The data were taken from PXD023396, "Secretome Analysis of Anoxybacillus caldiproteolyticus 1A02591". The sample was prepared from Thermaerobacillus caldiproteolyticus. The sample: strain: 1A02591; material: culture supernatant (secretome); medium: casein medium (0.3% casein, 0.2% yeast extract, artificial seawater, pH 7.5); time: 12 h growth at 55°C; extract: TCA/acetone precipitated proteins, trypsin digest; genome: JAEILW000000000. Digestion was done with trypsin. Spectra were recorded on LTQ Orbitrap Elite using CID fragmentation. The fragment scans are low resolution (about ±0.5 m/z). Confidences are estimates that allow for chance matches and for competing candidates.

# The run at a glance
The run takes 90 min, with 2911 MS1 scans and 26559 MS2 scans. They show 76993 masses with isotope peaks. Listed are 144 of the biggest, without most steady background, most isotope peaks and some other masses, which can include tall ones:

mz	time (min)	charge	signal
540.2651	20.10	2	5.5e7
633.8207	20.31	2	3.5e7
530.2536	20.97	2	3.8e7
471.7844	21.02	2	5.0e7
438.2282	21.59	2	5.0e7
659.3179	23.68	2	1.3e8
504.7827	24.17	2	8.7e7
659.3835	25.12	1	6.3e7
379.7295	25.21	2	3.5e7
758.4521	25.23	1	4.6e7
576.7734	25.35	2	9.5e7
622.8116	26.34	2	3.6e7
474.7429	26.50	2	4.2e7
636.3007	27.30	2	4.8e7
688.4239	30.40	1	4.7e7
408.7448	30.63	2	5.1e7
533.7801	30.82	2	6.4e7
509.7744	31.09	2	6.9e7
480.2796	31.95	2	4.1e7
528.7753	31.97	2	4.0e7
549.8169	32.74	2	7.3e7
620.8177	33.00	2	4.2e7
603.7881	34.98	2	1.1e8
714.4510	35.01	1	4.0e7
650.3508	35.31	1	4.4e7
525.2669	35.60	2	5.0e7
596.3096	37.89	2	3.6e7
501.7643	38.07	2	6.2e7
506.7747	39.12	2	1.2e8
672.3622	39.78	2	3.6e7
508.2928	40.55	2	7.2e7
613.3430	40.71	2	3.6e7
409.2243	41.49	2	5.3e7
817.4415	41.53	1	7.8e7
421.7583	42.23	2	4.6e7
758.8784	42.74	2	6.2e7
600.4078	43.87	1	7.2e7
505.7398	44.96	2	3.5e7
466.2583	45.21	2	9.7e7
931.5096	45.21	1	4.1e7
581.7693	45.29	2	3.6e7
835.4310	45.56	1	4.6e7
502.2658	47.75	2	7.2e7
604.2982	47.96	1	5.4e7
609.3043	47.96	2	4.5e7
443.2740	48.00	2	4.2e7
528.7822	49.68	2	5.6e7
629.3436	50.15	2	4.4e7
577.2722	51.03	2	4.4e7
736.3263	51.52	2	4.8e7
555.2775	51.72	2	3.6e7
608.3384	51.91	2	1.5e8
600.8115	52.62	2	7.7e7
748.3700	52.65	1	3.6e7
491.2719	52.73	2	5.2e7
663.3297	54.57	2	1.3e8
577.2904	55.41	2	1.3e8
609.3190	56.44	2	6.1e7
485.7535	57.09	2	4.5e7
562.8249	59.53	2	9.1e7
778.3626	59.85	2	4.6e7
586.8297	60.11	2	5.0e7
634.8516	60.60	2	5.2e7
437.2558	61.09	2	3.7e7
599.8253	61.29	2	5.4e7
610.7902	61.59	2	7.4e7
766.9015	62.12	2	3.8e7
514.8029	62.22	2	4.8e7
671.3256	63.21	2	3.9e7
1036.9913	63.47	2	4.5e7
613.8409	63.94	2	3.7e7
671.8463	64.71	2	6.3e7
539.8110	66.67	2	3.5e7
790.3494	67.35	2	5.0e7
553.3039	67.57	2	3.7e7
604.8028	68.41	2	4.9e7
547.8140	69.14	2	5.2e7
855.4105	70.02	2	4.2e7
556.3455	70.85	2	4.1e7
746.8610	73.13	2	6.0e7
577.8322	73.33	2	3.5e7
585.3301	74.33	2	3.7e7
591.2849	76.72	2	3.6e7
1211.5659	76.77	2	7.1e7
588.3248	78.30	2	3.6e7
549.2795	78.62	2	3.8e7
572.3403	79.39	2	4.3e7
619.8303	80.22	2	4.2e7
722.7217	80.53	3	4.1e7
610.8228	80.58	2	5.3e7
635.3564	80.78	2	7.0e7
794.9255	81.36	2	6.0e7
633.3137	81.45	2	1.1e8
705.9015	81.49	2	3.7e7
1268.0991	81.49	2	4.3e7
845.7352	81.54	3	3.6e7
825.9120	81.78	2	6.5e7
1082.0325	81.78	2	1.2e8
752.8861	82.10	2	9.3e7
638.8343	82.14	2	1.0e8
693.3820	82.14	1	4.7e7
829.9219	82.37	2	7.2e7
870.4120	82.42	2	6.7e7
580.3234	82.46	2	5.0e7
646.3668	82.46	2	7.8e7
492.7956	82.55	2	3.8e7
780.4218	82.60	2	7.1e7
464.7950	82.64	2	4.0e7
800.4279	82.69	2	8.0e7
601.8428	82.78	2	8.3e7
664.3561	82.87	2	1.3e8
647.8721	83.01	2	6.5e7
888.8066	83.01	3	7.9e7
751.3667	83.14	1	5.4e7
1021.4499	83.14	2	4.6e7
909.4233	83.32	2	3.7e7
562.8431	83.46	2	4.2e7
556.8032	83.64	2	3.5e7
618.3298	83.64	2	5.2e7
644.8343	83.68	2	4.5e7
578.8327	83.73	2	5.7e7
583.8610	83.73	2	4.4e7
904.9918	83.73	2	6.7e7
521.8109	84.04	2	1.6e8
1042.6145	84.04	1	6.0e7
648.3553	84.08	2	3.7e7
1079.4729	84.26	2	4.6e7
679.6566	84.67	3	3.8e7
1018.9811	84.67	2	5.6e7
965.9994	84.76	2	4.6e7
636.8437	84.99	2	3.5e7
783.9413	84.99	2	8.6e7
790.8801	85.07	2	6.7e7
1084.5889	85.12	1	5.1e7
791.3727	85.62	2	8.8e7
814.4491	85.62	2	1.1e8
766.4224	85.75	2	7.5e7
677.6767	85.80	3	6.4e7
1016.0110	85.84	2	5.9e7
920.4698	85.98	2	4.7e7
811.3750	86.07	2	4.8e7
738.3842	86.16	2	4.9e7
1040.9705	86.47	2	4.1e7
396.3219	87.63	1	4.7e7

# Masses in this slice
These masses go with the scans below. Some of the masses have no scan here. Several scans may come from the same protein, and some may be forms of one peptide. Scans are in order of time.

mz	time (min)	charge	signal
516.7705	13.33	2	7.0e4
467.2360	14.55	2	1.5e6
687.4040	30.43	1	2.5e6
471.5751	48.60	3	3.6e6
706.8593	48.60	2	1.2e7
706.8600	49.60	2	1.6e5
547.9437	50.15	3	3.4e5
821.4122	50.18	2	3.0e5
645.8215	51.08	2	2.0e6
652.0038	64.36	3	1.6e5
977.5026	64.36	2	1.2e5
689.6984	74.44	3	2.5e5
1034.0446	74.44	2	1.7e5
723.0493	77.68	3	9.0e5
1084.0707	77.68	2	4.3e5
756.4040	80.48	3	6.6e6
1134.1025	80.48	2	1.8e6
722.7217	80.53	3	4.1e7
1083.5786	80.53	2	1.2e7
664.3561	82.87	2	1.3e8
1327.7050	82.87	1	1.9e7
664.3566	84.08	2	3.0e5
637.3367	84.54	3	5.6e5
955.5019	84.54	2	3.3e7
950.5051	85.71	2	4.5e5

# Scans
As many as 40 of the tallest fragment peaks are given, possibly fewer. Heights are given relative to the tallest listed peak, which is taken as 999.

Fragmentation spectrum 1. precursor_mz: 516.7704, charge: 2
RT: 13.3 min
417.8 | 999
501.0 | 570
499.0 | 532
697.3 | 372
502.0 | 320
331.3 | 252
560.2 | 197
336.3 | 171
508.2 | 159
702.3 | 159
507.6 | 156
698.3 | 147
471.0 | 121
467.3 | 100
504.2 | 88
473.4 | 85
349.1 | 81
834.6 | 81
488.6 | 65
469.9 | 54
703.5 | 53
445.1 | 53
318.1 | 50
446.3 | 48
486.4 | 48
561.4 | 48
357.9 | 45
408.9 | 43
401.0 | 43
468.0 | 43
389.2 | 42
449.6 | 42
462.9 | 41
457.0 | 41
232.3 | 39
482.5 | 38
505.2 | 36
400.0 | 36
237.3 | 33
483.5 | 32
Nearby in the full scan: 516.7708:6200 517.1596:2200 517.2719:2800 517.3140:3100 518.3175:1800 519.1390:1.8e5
Assignment: VVHHNDVGR - 99%
From: Alkyl hydroperoxide reductase subunit AhpC (HNR31_000931, A0A7W0BX40, Thermaerobacillus caldiproteolyticus)
Peak identities:
232.3	y2+
331.3	y3+
336.3	b3+
417.8	y7++
467.3	y8++
473.4	b4+
507.6	precursor-H2O++
560.2	y5+
561.4	y5+ 13C
697.3	y6+
698.3	y6+ 13C
702.3	b6+
703.5	b6+ 13C
834.6	y7+

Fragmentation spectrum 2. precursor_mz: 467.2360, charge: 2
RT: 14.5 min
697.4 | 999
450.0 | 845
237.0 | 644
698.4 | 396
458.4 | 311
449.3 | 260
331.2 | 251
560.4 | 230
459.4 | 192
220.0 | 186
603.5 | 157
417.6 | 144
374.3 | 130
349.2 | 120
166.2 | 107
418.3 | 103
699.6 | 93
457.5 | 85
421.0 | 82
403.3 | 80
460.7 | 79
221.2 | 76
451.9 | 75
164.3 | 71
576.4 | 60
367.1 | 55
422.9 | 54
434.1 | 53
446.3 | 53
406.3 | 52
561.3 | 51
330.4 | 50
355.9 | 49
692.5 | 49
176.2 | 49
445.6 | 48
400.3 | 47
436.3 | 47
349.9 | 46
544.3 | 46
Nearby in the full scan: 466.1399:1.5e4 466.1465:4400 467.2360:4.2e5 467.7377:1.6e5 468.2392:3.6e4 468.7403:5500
Relative to scan 1, this peptide measures about 99.07 Da lighter. Recurring here: scan 1's y3+, y5+ and y6+. Moved by the same mass: scan 1's b3+ to 237.0 (b2+ here), b4+ to 374.3 (b3+ here), b6+ to 603.5 (b5+ here).
Assignment: VHHNDVGR - 99%
From: Alkyl hydroperoxide reductase subunit AhpC (HNR31_000931, A0A7W0BX40, Thermaerobacillus caldiproteolyticus)
Peak identities:
237.0	b2+
331.2	y3+
349.2	y6++
374.3	b3+
446.3	y4+
458.4	precursor-H2O++
560.4	y5+
561.3	y5+ 13C
603.5	b5+
697.4	y6+
698.4	y6+ 13C

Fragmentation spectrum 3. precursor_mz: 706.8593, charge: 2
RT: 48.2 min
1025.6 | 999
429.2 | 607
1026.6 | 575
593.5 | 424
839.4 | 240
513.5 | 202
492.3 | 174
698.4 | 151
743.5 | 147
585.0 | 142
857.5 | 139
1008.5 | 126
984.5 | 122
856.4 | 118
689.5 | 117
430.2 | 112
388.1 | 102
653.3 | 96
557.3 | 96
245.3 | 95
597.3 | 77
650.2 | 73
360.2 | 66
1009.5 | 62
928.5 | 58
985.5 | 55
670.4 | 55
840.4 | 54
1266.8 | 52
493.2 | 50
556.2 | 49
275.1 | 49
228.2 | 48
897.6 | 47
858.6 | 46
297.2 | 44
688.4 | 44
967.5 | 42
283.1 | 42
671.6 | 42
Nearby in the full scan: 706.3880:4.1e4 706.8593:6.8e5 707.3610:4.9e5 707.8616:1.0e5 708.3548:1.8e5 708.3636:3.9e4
Assignment: GGLC(cam)PANWKPGQK - 99%
From: Alkyl hydroperoxide reductase subunit AhpC (HNR31_000931, A0A7W0BX40, Thermaerobacillus caldiproteolyticus)
Peak identities:
228.2	b3+
275.1	y2+
360.2	a4+
388.1	b4+
429.2	y4+
430.2	y4+ 13C
513.5	y9++
556.2	b6+
557.3	y5+
593.5	y10++
653.3	b7-NH3+
670.4	b7+
743.5	y6+
839.4	b8-NH3+ or y7-H2O+
856.4	b8+
857.5	y7+
858.6	y7+ 13C
928.5	y8+
967.5	b9-NH3+
984.5	b9+
985.5	b9+ 13C
1008.5	y9-NH3+
1009.5	y9-NH3+ 13C
1025.6	y9+
1026.6	y9+ 13C
1266.8	b12+

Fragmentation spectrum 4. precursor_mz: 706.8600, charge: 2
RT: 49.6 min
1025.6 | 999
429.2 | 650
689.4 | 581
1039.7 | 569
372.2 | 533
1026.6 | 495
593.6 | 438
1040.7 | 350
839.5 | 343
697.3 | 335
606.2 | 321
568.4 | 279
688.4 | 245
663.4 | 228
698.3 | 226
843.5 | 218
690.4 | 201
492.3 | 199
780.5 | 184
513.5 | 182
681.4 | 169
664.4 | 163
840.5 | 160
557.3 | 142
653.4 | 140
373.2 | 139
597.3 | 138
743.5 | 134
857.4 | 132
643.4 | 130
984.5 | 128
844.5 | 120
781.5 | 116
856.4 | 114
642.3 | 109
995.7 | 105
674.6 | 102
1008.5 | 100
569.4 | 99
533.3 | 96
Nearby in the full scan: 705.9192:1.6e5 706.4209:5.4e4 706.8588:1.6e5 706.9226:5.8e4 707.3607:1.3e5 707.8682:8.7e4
The same precursor as scan 3. Shared peaks include that scan's b9+, y4+, y5+, y6+, y7+, y9+, y9++ and y10++.
Assignment: GGLC(cam)PANWKPGQK - 99%
From: Alkyl hydroperoxide reductase subunit AhpC (HNR31_000931, A0A7W0BX40, Thermaerobacillus caldiproteolyticus)
Peak identities:
372.2	y6++
429.2	y4+
513.5	y9++
557.3	y5+
593.6	y10++
653.4	b7-NH3+
743.5	y6+
856.4	b8+
857.4	y7+
984.5	b9+
1008.5	y9-NH3+
1025.6	y9+
1026.6	y9+ 13C

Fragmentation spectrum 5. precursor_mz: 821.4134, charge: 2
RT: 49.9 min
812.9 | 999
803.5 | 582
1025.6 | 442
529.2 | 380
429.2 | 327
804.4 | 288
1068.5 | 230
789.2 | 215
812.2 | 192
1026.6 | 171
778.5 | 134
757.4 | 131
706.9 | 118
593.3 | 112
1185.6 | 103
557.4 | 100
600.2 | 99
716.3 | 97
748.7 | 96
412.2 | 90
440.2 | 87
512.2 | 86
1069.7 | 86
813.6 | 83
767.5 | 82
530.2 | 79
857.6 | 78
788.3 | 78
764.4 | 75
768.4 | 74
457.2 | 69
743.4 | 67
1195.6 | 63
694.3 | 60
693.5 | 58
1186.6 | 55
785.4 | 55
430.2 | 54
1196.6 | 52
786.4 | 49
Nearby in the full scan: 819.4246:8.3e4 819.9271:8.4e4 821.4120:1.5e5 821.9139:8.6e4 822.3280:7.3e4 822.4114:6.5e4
Against scan 4, the neutral mass is about 229.11 Da heavier. Recurring here: that scan's y4+, y5+, y6+, y7+, y9+ and y10++.
Assignment: QTGGLC(cam)PANWKPGQK - 99%
From: Alkyl hydroperoxide reductase subunit AhpC (HNR31_000931, A0A7W0BX40, Thermaerobacillus caldiproteolyticus)
Peak identities:
412.2	y4-NH3+
429.2	y4+
430.2	y4+ 13C
440.2	b5-NH3+
457.2	b5+
557.4	y5+
593.3	y10++
600.2	b6-NH3+
706.9	y13++
743.4	y6+
748.7	y14-H2O++ or b14++
757.4	y14++ or a8+
767.5	b8-H2O+
785.4	b8+
812.2	precursor-H2O++
857.6	y7+
1025.6	y9+
1026.6	y9+ 13C
1068.5	b10-NH3+
1185.6	y10+
1186.6	y10+ 13C
1195.6	b11-H2O+

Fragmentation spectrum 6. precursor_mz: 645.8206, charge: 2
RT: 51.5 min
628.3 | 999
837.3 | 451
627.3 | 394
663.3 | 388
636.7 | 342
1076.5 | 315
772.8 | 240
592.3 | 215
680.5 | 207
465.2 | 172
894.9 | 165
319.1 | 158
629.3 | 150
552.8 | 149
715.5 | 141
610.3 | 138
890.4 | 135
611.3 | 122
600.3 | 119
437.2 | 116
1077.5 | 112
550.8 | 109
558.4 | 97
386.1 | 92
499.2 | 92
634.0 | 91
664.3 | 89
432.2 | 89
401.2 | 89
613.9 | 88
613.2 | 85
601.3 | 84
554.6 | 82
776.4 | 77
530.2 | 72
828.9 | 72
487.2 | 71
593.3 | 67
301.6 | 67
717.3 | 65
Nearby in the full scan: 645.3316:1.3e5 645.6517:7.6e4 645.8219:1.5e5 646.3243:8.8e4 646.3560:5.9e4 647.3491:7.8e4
Assignment: none found

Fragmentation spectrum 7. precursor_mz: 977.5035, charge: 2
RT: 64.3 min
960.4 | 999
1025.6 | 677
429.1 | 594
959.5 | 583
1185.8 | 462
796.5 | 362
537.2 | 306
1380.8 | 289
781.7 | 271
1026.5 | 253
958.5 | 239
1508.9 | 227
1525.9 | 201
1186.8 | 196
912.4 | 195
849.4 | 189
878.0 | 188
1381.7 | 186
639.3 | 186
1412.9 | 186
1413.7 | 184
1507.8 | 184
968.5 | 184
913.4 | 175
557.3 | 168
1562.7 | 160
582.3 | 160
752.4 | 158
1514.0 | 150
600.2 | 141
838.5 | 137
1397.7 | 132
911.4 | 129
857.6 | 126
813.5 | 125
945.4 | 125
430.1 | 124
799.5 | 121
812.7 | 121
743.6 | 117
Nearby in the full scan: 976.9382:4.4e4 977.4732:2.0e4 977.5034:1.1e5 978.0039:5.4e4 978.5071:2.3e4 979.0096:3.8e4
Against scan 5, the neutral mass is about 312.18 Da heavier. The peaks in common include that scan's y4+, y5+, y6+, y7+, y9+ and y10+.
Assignment: QALQTGGLC(cam)PANWKPGQK - 99%
From: Alkyl hydroperoxide reductase subunit AhpC (HNR31_000931, A0A7W0BX40, Thermaerobacillus caldiproteolyticus)
Peak identities:
429.1	y4+
430.1	y4+ 13C
557.3	y5+
582.3	b6-NH3+
639.3	b7-NH3+
743.6	y6+
752.4	b8-NH3+
857.6	y7+
878.0	y16++
911.4	b9-H2O+ or y8-NH3+
912.4	b9-NH3+
968.5	precursor-H2O++
1025.6	y9+
1185.8	y10+
1186.8	y10+ 13C
1380.8	b13-NH3+
1381.7	b13-NH3+ 13C
1397.7	b13+
1412.9	y13+
1507.8	b14-H2O+
1508.9	b14-NH3+
1514.0	y14+
1525.9	b14+

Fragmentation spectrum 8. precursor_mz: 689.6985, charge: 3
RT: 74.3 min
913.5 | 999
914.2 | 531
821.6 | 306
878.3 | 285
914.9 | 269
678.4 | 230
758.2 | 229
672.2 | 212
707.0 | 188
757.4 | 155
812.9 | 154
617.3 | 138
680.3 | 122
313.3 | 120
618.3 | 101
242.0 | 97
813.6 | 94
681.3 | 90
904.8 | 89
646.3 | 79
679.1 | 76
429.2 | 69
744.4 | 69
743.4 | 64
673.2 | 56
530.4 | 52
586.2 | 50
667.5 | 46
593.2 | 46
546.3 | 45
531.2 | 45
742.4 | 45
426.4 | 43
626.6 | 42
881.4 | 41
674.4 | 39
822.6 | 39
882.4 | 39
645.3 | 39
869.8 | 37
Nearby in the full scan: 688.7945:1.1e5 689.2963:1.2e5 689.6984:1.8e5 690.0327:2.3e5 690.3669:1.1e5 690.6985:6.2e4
Relative to scan 7, this peptide measures about 113.08 Da heavier. The peaks in common include scan 7's y4+, y6+ and y16++.
Assignment: LQALQTGGLC(cam)PANWKPGQK - 99%
From: Alkyl hydroperoxide reductase subunit AhpC (HNR31_000931, A0A7W0BX40, Thermaerobacillus caldiproteolyticus)
Peak identities:
242.0	b2+
313.3	b3+
426.4	b4+
429.2	y4+
593.2	y10++
678.4	y12++
707.0	y13++
743.4	y6+
757.4	y14++
812.9	y15-NH3++ or y15-H2O++
821.6	y15++
878.3	y16++
913.5	y17++

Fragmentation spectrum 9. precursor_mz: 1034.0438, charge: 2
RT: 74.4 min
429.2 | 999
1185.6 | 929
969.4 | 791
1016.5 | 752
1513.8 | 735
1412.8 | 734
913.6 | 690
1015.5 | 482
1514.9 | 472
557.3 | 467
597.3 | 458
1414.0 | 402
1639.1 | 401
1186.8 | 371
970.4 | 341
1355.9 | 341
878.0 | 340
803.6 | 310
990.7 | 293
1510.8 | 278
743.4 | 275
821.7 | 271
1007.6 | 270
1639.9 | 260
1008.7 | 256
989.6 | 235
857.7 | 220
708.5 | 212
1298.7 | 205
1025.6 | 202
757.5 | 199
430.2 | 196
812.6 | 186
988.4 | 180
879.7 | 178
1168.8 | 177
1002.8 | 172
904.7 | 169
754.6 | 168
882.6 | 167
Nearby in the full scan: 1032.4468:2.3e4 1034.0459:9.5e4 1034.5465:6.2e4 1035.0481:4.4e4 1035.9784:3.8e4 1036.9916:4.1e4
The same neutral mass as scan 8, in a different charge state and at about the same time. Shared peaks include that scan's y4+, y6+, y14++, y15++, y16++ and y17++.
Assignment: LQALQTGGLC(cam)PANWKPGQK - 99%
From: Alkyl hydroperoxide reductase subunit AhpC (HNR31_000931, A0A7W0BX40, Thermaerobacillus caldiproteolyticus)
Peak identities:
429.2	y4+
430.2	y4+ 13C
557.3	y5+
743.4	y6+
757.5	y14++
812.6	y15-H2O++
821.7	y15++
857.7	y7+
878.0	y16++
882.6	b9+
904.7	y17-H2O++
913.6	y17++
1007.6	y9-H2O+
1185.6	y10+
1186.8	y10+ 13C
1298.7	y11+
1355.9	y12+
1412.8	y13+
1414.0	y13+ 13C
1510.8	b14+
1513.8	y14+
1514.9	y14+ 13C
1639.1	b15+

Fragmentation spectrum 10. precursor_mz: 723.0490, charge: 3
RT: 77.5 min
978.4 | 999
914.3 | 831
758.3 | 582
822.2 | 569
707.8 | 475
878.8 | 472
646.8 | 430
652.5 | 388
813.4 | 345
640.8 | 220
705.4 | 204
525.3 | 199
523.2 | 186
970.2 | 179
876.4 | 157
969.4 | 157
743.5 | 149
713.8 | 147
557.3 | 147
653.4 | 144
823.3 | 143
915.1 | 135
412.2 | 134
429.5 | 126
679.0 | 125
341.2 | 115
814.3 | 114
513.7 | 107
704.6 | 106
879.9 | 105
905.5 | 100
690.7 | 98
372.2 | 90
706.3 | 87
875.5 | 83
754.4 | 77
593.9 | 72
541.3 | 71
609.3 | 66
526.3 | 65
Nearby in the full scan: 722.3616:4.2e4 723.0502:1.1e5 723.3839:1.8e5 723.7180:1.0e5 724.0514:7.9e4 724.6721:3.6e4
Compared with scan 9, this peptide measures about 100.05 Da heavier. Shared peaks include scan 9's y5+, y6+ and y15++.
Assignment: VLQALQTGGLC(cam)PAN(deam)WKPGQK - 95%
From: Alkyl hydroperoxide reductase subunit AhpC (HNR31_000931, A0A7W0BX40, Thermaerobacillus caldiproteolyticus)
Peak identities:
341.2	b3+
372.2	y6++
412.2	b4+ or y4-NH3+
525.3	b5+
526.3	b5+ 13C
557.3	y5+
593.9	y10++
652.5	y18+++
679.0	y12++
707.8	y13++
743.5	y6+
754.4	b7+
758.3	y14++
822.2	y15++
878.8	y16++
914.3	y17++
978.4	y18++

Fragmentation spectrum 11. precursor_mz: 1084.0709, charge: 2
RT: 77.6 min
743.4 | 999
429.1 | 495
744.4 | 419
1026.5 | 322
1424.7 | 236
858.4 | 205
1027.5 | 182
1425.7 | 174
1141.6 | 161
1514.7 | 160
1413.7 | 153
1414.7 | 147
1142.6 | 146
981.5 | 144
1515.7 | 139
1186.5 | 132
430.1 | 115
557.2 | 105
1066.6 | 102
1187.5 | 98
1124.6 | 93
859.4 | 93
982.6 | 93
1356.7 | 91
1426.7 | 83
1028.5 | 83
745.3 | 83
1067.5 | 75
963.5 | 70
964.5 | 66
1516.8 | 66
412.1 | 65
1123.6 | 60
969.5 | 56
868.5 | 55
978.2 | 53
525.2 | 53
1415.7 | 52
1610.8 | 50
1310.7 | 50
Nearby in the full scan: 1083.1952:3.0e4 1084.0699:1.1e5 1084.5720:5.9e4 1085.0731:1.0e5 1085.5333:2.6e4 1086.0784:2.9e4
Same neutral mass as scan 10, at another charge and at about the same time. Shared peaks include that scan's b5+, y5+, y6+ and y18++.
Assignment: VLQALQTGGLC(cam)PAN(deam)WKPGQK - 98%
From: Alkyl hydroperoxide reductase subunit AhpC (HNR31_000931, A0A7W0BX40, Thermaerobacillus caldiproteolyticus)
Peak identities:
429.1	y4+
430.1	y4+ 13C
525.2	b5+
557.2	y5+
743.4	y6+
744.4	y6+ 13C
858.4	y7+
859.4	y7+ 13C
868.5	b9+
963.5	b10-H2O+
978.2	y18++
981.5	b10+
982.6	b10+ 13C
1026.5	y9+
1027.5	y9+ 13C
1123.6	b11-H2O+
1124.6	b11-NH3+
1141.6	b11+
1142.6	b11+ 13C
1186.5	y10+
1187.5	y10+ 13C
1356.7	y12+
1413.7	y13+
1414.7	y13+ 13C
1424.7	b14+
1425.7	b14+ 13C
1514.7	y14+
1515.7	y14+ 13C
1610.8	b15+

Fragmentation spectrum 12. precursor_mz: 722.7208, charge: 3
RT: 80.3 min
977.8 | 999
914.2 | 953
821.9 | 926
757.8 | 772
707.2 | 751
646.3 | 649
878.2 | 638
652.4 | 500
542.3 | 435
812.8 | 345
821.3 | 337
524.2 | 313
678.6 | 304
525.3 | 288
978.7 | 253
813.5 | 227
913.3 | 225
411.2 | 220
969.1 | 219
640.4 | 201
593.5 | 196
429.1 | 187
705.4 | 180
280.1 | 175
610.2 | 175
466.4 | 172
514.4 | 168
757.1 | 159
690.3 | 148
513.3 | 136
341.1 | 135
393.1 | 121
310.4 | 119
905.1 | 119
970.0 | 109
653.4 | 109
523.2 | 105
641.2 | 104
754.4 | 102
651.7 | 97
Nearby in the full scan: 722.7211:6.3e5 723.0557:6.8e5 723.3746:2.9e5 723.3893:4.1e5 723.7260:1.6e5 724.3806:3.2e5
Compared with scan 10, the neutral mass is about 0.98 Da lighter. The peaks in common include that scan's b3+, b7+, y10++, y12++, y15++ and y18+++.
Assignment: VLQALQTGGLC(cam)PANWKPGQK - 99%
From: Alkyl hydroperoxide reductase subunit AhpC (HNR31_000931, A0A7W0BX40, Thermaerobacillus caldiproteolyticus)
Peak identities:
341.1	b3+
411.2	y4-H2O+
429.1	y4+
513.3	y9++
593.5	y10++
652.4	y18+++
678.6	y12++
707.2	y13++
754.4	b7+
757.8	y14++
821.9	y15++
878.2	y16++
913.3	y17++
977.8	y18++

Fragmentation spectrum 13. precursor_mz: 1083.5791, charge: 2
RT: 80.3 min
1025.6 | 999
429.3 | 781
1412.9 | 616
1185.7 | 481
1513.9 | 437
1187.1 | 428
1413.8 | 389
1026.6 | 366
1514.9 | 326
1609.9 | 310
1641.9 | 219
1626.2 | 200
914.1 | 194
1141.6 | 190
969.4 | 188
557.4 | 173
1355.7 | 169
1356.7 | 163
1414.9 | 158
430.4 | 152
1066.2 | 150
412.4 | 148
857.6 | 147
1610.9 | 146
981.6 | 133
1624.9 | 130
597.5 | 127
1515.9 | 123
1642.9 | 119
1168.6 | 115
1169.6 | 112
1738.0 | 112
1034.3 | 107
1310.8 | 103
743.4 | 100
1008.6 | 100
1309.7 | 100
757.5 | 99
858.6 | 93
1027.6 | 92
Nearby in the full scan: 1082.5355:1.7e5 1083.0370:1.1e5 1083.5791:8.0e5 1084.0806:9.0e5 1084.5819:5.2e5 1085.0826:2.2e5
Relative to scan 11, the neutral mass is about 0.98 Da lighter. The peaks in common include scan 11's b10+, b11+, y4+, y5+ and y6+.
Assignment: VLQALQTGGLC(cam)PANWKPGQK - 99%
From: Alkyl hydroperoxide reductase subunit AhpC (HNR31_000931, A0A7W0BX40, Thermaerobacillus caldiproteolyticus)
Peak identities:
412.4	b4+
429.3	y4+
430.4	y4+ 13C
557.4	y5+
743.4	y6+
757.5	y14++
857.6	y7+
858.6	y7+ 13C
981.6	b10+
1008.6	y9-NH3+
1025.6	y9+
1026.6	y9+ 13C
1034.3	y19++
1141.6	b11+
1168.6	y10-NH3+
1185.7	y10+
1309.7	b13+
1310.8	b13+ 13C
1355.7	y12+
1356.7	y12+ 13C
1412.9	y13+
1413.8	y13+ 13C
1513.9	y14+
1514.9	y14+ 13C
1609.9	b15+
1610.9	b15+ 13C
1624.9	y15-NH3+
1641.9	y15+
1642.9	y15+ 13C
1738.0	b16+

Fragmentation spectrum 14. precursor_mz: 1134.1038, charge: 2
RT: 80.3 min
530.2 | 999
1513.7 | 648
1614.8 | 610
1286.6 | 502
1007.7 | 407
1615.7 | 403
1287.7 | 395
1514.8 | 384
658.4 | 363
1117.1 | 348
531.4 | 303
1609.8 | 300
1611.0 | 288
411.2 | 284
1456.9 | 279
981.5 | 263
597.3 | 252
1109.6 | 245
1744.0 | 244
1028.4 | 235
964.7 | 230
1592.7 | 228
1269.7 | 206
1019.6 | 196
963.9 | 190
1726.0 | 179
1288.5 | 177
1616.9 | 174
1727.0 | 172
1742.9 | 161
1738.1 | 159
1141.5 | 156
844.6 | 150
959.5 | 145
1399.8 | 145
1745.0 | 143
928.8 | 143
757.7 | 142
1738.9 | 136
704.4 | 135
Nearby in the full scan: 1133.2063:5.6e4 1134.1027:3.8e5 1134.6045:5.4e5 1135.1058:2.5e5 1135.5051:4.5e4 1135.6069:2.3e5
Relative to scan 13, this peptide measures about 101.05 Da heavier. Recurring here: scan 13's b10+, b11+ and b15+. Moved by the same mass: scan 13's y4+ to 530.2 (y5+ here), y5+ to 658.4 (y6+ here), y10+ to 1286.6 (y11+ here), y12+ to 1456.9 (y13+ here), y13+ to 1513.7 (y14+ here).
Assignment: VLQALQTGGLC(cam)PANWKPGQKT - 99%
From: Alkyl hydroperoxide reductase subunit AhpC (HNR31_000931, A0A7W0BX40, Thermaerobacillus caldiproteolyticus)
Peak identities:
530.2	y5+
658.4	y6+
757.7	y14++
963.9	y18++
981.5	b10+
1109.6	y10-NH3+
1141.5	b11+
1286.6	y11+
1287.7	y11+ 13C
1399.8	y12+
1456.9	y13+
1513.7	y14+
1514.8	y14+ 13C
1592.7	b15-NH3+
1609.8	b15+
1611.0	b15+ 13C
1614.8	y15+
1615.7	y15+ 13C
1742.9	y16+

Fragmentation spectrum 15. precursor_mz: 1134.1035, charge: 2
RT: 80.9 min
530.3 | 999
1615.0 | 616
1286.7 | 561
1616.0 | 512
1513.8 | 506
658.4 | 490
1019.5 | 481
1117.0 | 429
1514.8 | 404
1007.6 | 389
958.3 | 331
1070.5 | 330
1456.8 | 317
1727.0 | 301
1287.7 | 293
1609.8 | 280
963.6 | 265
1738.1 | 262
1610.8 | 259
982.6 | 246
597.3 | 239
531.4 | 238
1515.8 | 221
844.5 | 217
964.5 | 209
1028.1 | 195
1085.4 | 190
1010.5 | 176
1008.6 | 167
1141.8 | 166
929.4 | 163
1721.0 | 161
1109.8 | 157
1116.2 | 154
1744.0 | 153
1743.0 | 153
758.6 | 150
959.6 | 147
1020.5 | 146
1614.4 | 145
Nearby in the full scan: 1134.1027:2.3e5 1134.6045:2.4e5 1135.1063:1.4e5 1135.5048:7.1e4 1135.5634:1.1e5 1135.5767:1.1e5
Same precursor as scan 14. Recurring here: that scan's b15+, y5+, y6+, y11+, y13+, y14+, y15+ and y16+.
Assignment: VLQALQTGGLC(cam)PANWKPGQKT - 99%
From: Alkyl hydroperoxide reductase subunit AhpC (HNR31_000931, A0A7W0BX40, Thermaerobacillus caldiproteolyticus)
Peak identities:
530.3	y5+
531.4	y5+ 13C
658.4	y6+
844.5	y7+
963.6	b10-H2O+
964.5	b10-H2O+ 13C
1010.5	b19++
1028.1	y19++
1286.7	y11+
1287.7	y11+ 13C
1456.8	y13+
1513.8	y14+
1514.8	y14+ 13C
1609.8	b15+
1610.8	b15+ 13C
1615.0	y15+
1616.0	y15+ 13C
1738.1	b16+
1743.0	y16+
1744.0	y16+ 13C

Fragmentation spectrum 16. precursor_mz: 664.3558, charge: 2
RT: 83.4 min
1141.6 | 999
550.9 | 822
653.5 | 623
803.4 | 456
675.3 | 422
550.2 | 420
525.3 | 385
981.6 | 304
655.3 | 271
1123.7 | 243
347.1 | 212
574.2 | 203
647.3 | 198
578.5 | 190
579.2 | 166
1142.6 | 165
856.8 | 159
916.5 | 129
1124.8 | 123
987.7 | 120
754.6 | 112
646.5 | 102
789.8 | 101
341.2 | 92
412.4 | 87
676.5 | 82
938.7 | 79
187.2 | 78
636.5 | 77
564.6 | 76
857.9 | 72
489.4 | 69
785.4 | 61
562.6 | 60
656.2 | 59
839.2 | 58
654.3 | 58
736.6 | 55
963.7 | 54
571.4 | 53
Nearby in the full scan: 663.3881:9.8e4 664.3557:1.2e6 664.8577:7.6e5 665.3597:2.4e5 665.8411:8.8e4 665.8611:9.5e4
Against scan 13, the neutral mass is about 838.45 Da lighter. Shared peaks include scan 13's b4+, b10+ and b11+. Moved by the same mass: scan 13's y9+ to 187.2 (y2+ here), y10+ to 347.1 (y3+ here), y13+ to 574.2 (y6+ here), y14+ to 675.3 (y7+ here), y15+ to 803.4 (y8+ here).
Assignment: VLQALQTGGLC(cam)PA - 99%
From: Alkyl hydroperoxide reductase subunit AhpC (HNR31_000931, A0A7W0BX40, Thermaerobacillus caldiproteolyticus)
Peak identities:
187.2	y2+
341.2	b3+
347.1	y3+
412.4	b4+
525.3	b5+
574.2	y6+
636.5	b6-NH3+
653.5	b6+
654.3	b6+ 13C
655.3	precursor-H2O++
675.3	y7+
676.5	y7+ 13C
736.6	b7-H2O+
754.6	b7+
785.4	y8-H2O+
803.4	y8+
916.5	y9+
963.7	b10-H2O+
981.6	b10+
987.7	y10+
1123.7	b11-H2O+
1124.8	b11-H2O+ 13C
1141.6	b11+
1142.6	b11+ 13C

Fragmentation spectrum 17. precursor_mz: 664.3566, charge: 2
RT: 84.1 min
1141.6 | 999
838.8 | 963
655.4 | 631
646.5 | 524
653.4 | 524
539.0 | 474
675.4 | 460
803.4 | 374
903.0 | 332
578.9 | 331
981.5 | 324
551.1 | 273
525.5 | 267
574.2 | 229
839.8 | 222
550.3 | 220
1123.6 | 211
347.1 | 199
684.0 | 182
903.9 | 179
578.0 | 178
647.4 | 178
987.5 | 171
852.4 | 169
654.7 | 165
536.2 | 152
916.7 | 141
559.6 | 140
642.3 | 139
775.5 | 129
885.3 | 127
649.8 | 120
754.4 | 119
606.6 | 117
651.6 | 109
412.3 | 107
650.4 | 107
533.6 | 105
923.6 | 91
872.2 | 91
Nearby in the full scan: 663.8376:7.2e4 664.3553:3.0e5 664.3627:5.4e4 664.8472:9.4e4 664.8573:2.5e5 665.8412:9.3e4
The same precursor as scan 16. Recurring here: scan 16's b7+, b10+, b11+, y3+, y6+, y7+, y8+ and y10+.
Assignment: VLQALQTGGLC(cam)PA - 99%
From: Alkyl hydroperoxide reductase subunit AhpC (HNR31_000931, A0A7W0BX40, Thermaerobacillus caldiproteolyticus)
Peak identities:
347.1	y3+
412.3	b4+
525.5	b5+
574.2	y6+
653.4	b6+
655.4	precursor-H2O++
675.4	y7+
754.4	b7+
803.4	y8+
981.5	b10+
987.5	y10+
1123.6	b11-H2O+
1141.6	b11+

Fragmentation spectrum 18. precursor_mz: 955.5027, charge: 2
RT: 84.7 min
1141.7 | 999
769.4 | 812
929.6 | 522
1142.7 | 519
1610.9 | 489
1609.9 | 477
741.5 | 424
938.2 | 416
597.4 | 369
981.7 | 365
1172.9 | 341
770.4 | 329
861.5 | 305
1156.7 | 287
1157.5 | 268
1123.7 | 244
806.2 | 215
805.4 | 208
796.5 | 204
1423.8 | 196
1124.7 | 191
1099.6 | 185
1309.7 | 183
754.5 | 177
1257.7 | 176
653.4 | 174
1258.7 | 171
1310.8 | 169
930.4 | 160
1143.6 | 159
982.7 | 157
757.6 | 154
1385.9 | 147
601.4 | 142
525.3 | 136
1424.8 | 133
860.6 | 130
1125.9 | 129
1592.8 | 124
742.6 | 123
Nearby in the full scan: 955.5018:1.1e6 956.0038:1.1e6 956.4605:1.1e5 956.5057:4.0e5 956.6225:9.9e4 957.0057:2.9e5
Relative to scan 13, this peptide measures about 256.15 Da lighter. Shared peaks include scan 13's b10+, b11+, b13+ and b15+. Shifted by that mass: that scan's y7+ to 601.4 (y5+ here), y9+ to 769.4 (y7+ here), y10+ to 929.6 (y8+ here), y12+ to 1099.6 (y10+ here), y13+ to 1156.7 (y11+ here).
Assignment: VLQALQTGGLC(cam)PANWKPG - 99%
From: Alkyl hydroperoxide reductase subunit AhpC (HNR31_000931, A0A7W0BX40, Thermaerobacillus caldiproteolyticus)
Peak identities:
525.3	b5+
601.4	y5+
653.4	b6+
754.5	b7+
769.4	y7+
770.4	y7+ 13C
929.6	y8+
930.4	y8+ 13C
981.7	b10+
982.7	b10+ 13C
1099.6	y10+
1123.7	b11-H2O+
1141.7	b11+
1142.7	b11+ 13C
1156.7	y11+
1257.7	y12+
1258.7	y12+ 13C
1309.7	b13+
1310.8	b13+ 13C
1385.9	y13+
1423.8	b14+
1424.8	b14+ 13C
1592.8	b15-NH3+
1609.9	b15+
1610.9	b15+ 13C

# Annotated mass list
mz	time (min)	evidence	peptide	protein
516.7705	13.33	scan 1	VVHHNDVGR	Alkyl hydroperoxide reductase subunit AhpC (A0A7W0BX40)
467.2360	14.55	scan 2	VHHNDVGR	Alkyl hydroperoxide reductase subunit AhpC (A0A7W0BX40)
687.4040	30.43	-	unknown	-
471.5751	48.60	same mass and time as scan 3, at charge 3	GGLC(cam)PANWKPGQK	Alkyl hydroperoxide reductase subunit AhpC (A0A7W0BX40)
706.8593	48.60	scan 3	GGLC(cam)PANWKPGQK	Alkyl hydroperoxide reductase subunit AhpC (A0A7W0BX40)
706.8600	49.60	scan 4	GGLC(cam)PANWKPGQK	Alkyl hydroperoxide reductase subunit AhpC (A0A7W0BX40)
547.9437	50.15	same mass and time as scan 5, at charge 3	QTGGLC(cam)PANWKPGQK	Alkyl hydroperoxide reductase subunit AhpC (A0A7W0BX40)
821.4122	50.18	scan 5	QTGGLC(cam)PANWKPGQK	Alkyl hydroperoxide reductase subunit AhpC (A0A7W0BX40)
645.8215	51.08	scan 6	unknown	-
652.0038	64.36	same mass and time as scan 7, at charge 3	QALQTGGLC(cam)PANWKPGQK	Alkyl hydroperoxide reductase subunit AhpC (A0A7W0BX40)
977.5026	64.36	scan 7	QALQTGGLC(cam)PANWKPGQK	Alkyl hydroperoxide reductase subunit AhpC (A0A7W0BX40)
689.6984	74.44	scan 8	LQALQTGGLC(cam)PANWKPGQK	Alkyl hydroperoxide reductase subunit AhpC (A0A7W0BX40)
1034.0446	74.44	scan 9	LQALQTGGLC(cam)PANWKPGQK	Alkyl hydroperoxide reductase subunit AhpC (A0A7W0BX40)
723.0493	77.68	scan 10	VLQALQTGGLC(cam)PAN(deam)WKPGQK	Alkyl hydroperoxide reductase subunit AhpC (A0A7W0BX40)
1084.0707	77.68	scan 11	VLQALQTGGLC(cam)PAN(deam)WKPGQK	Alkyl hydroperoxide reductase subunit AhpC (A0A7W0BX40)
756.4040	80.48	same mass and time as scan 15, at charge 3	VLQALQTGGLC(cam)PANWKPGQKT	Alkyl hydroperoxide reductase subunit AhpC (A0A7W0BX40)
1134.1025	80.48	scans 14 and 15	VLQALQTGGLC(cam)PANWKPGQKT	Alkyl hydroperoxide reductase subunit AhpC (A0A7W0BX40)
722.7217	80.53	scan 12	VLQALQTGGLC(cam)PANWKPGQK	Alkyl hydroperoxide reductase subunit AhpC (A0A7W0BX40)
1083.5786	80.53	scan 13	VLQALQTGGLC(cam)PANWKPGQK	Alkyl hydroperoxide reductase subunit AhpC (A0A7W0BX40)
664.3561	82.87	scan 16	VLQALQTGGLC(cam)PA	Alkyl hydroperoxide reductase subunit AhpC (A0A7W0BX40)
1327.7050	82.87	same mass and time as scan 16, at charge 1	VLQALQTGGLC(cam)PA	Alkyl hydroperoxide reductase subunit AhpC (A0A7W0BX40)
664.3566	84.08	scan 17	VLQALQTGGLC(cam)PA	Alkyl hydroperoxide reductase subunit AhpC (A0A7W0BX40)
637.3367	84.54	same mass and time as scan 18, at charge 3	VLQALQTGGLC(cam)PANWKPG	Alkyl hydroperoxide reductase subunit AhpC (A0A7W0BX40)
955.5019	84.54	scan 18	VLQALQTGGLC(cam)PANWKPG	Alkyl hydroperoxide reductase subunit AhpC (A0A7W0BX40)
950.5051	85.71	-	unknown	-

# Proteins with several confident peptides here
- Scans 1, 2, 3, 4, 5, 7, 8, 9, 10, 11, 12, 13, 14, 15, 16, 17 and 18: 10 peptides of Alkyl hydroperoxide reductase subunit AhpC (HNR31_000931, A0A7W0BX40, Thermaerobacillus caldiproteolyticus). These scans cover residues 143-151 and 159-179 of its 182 residues.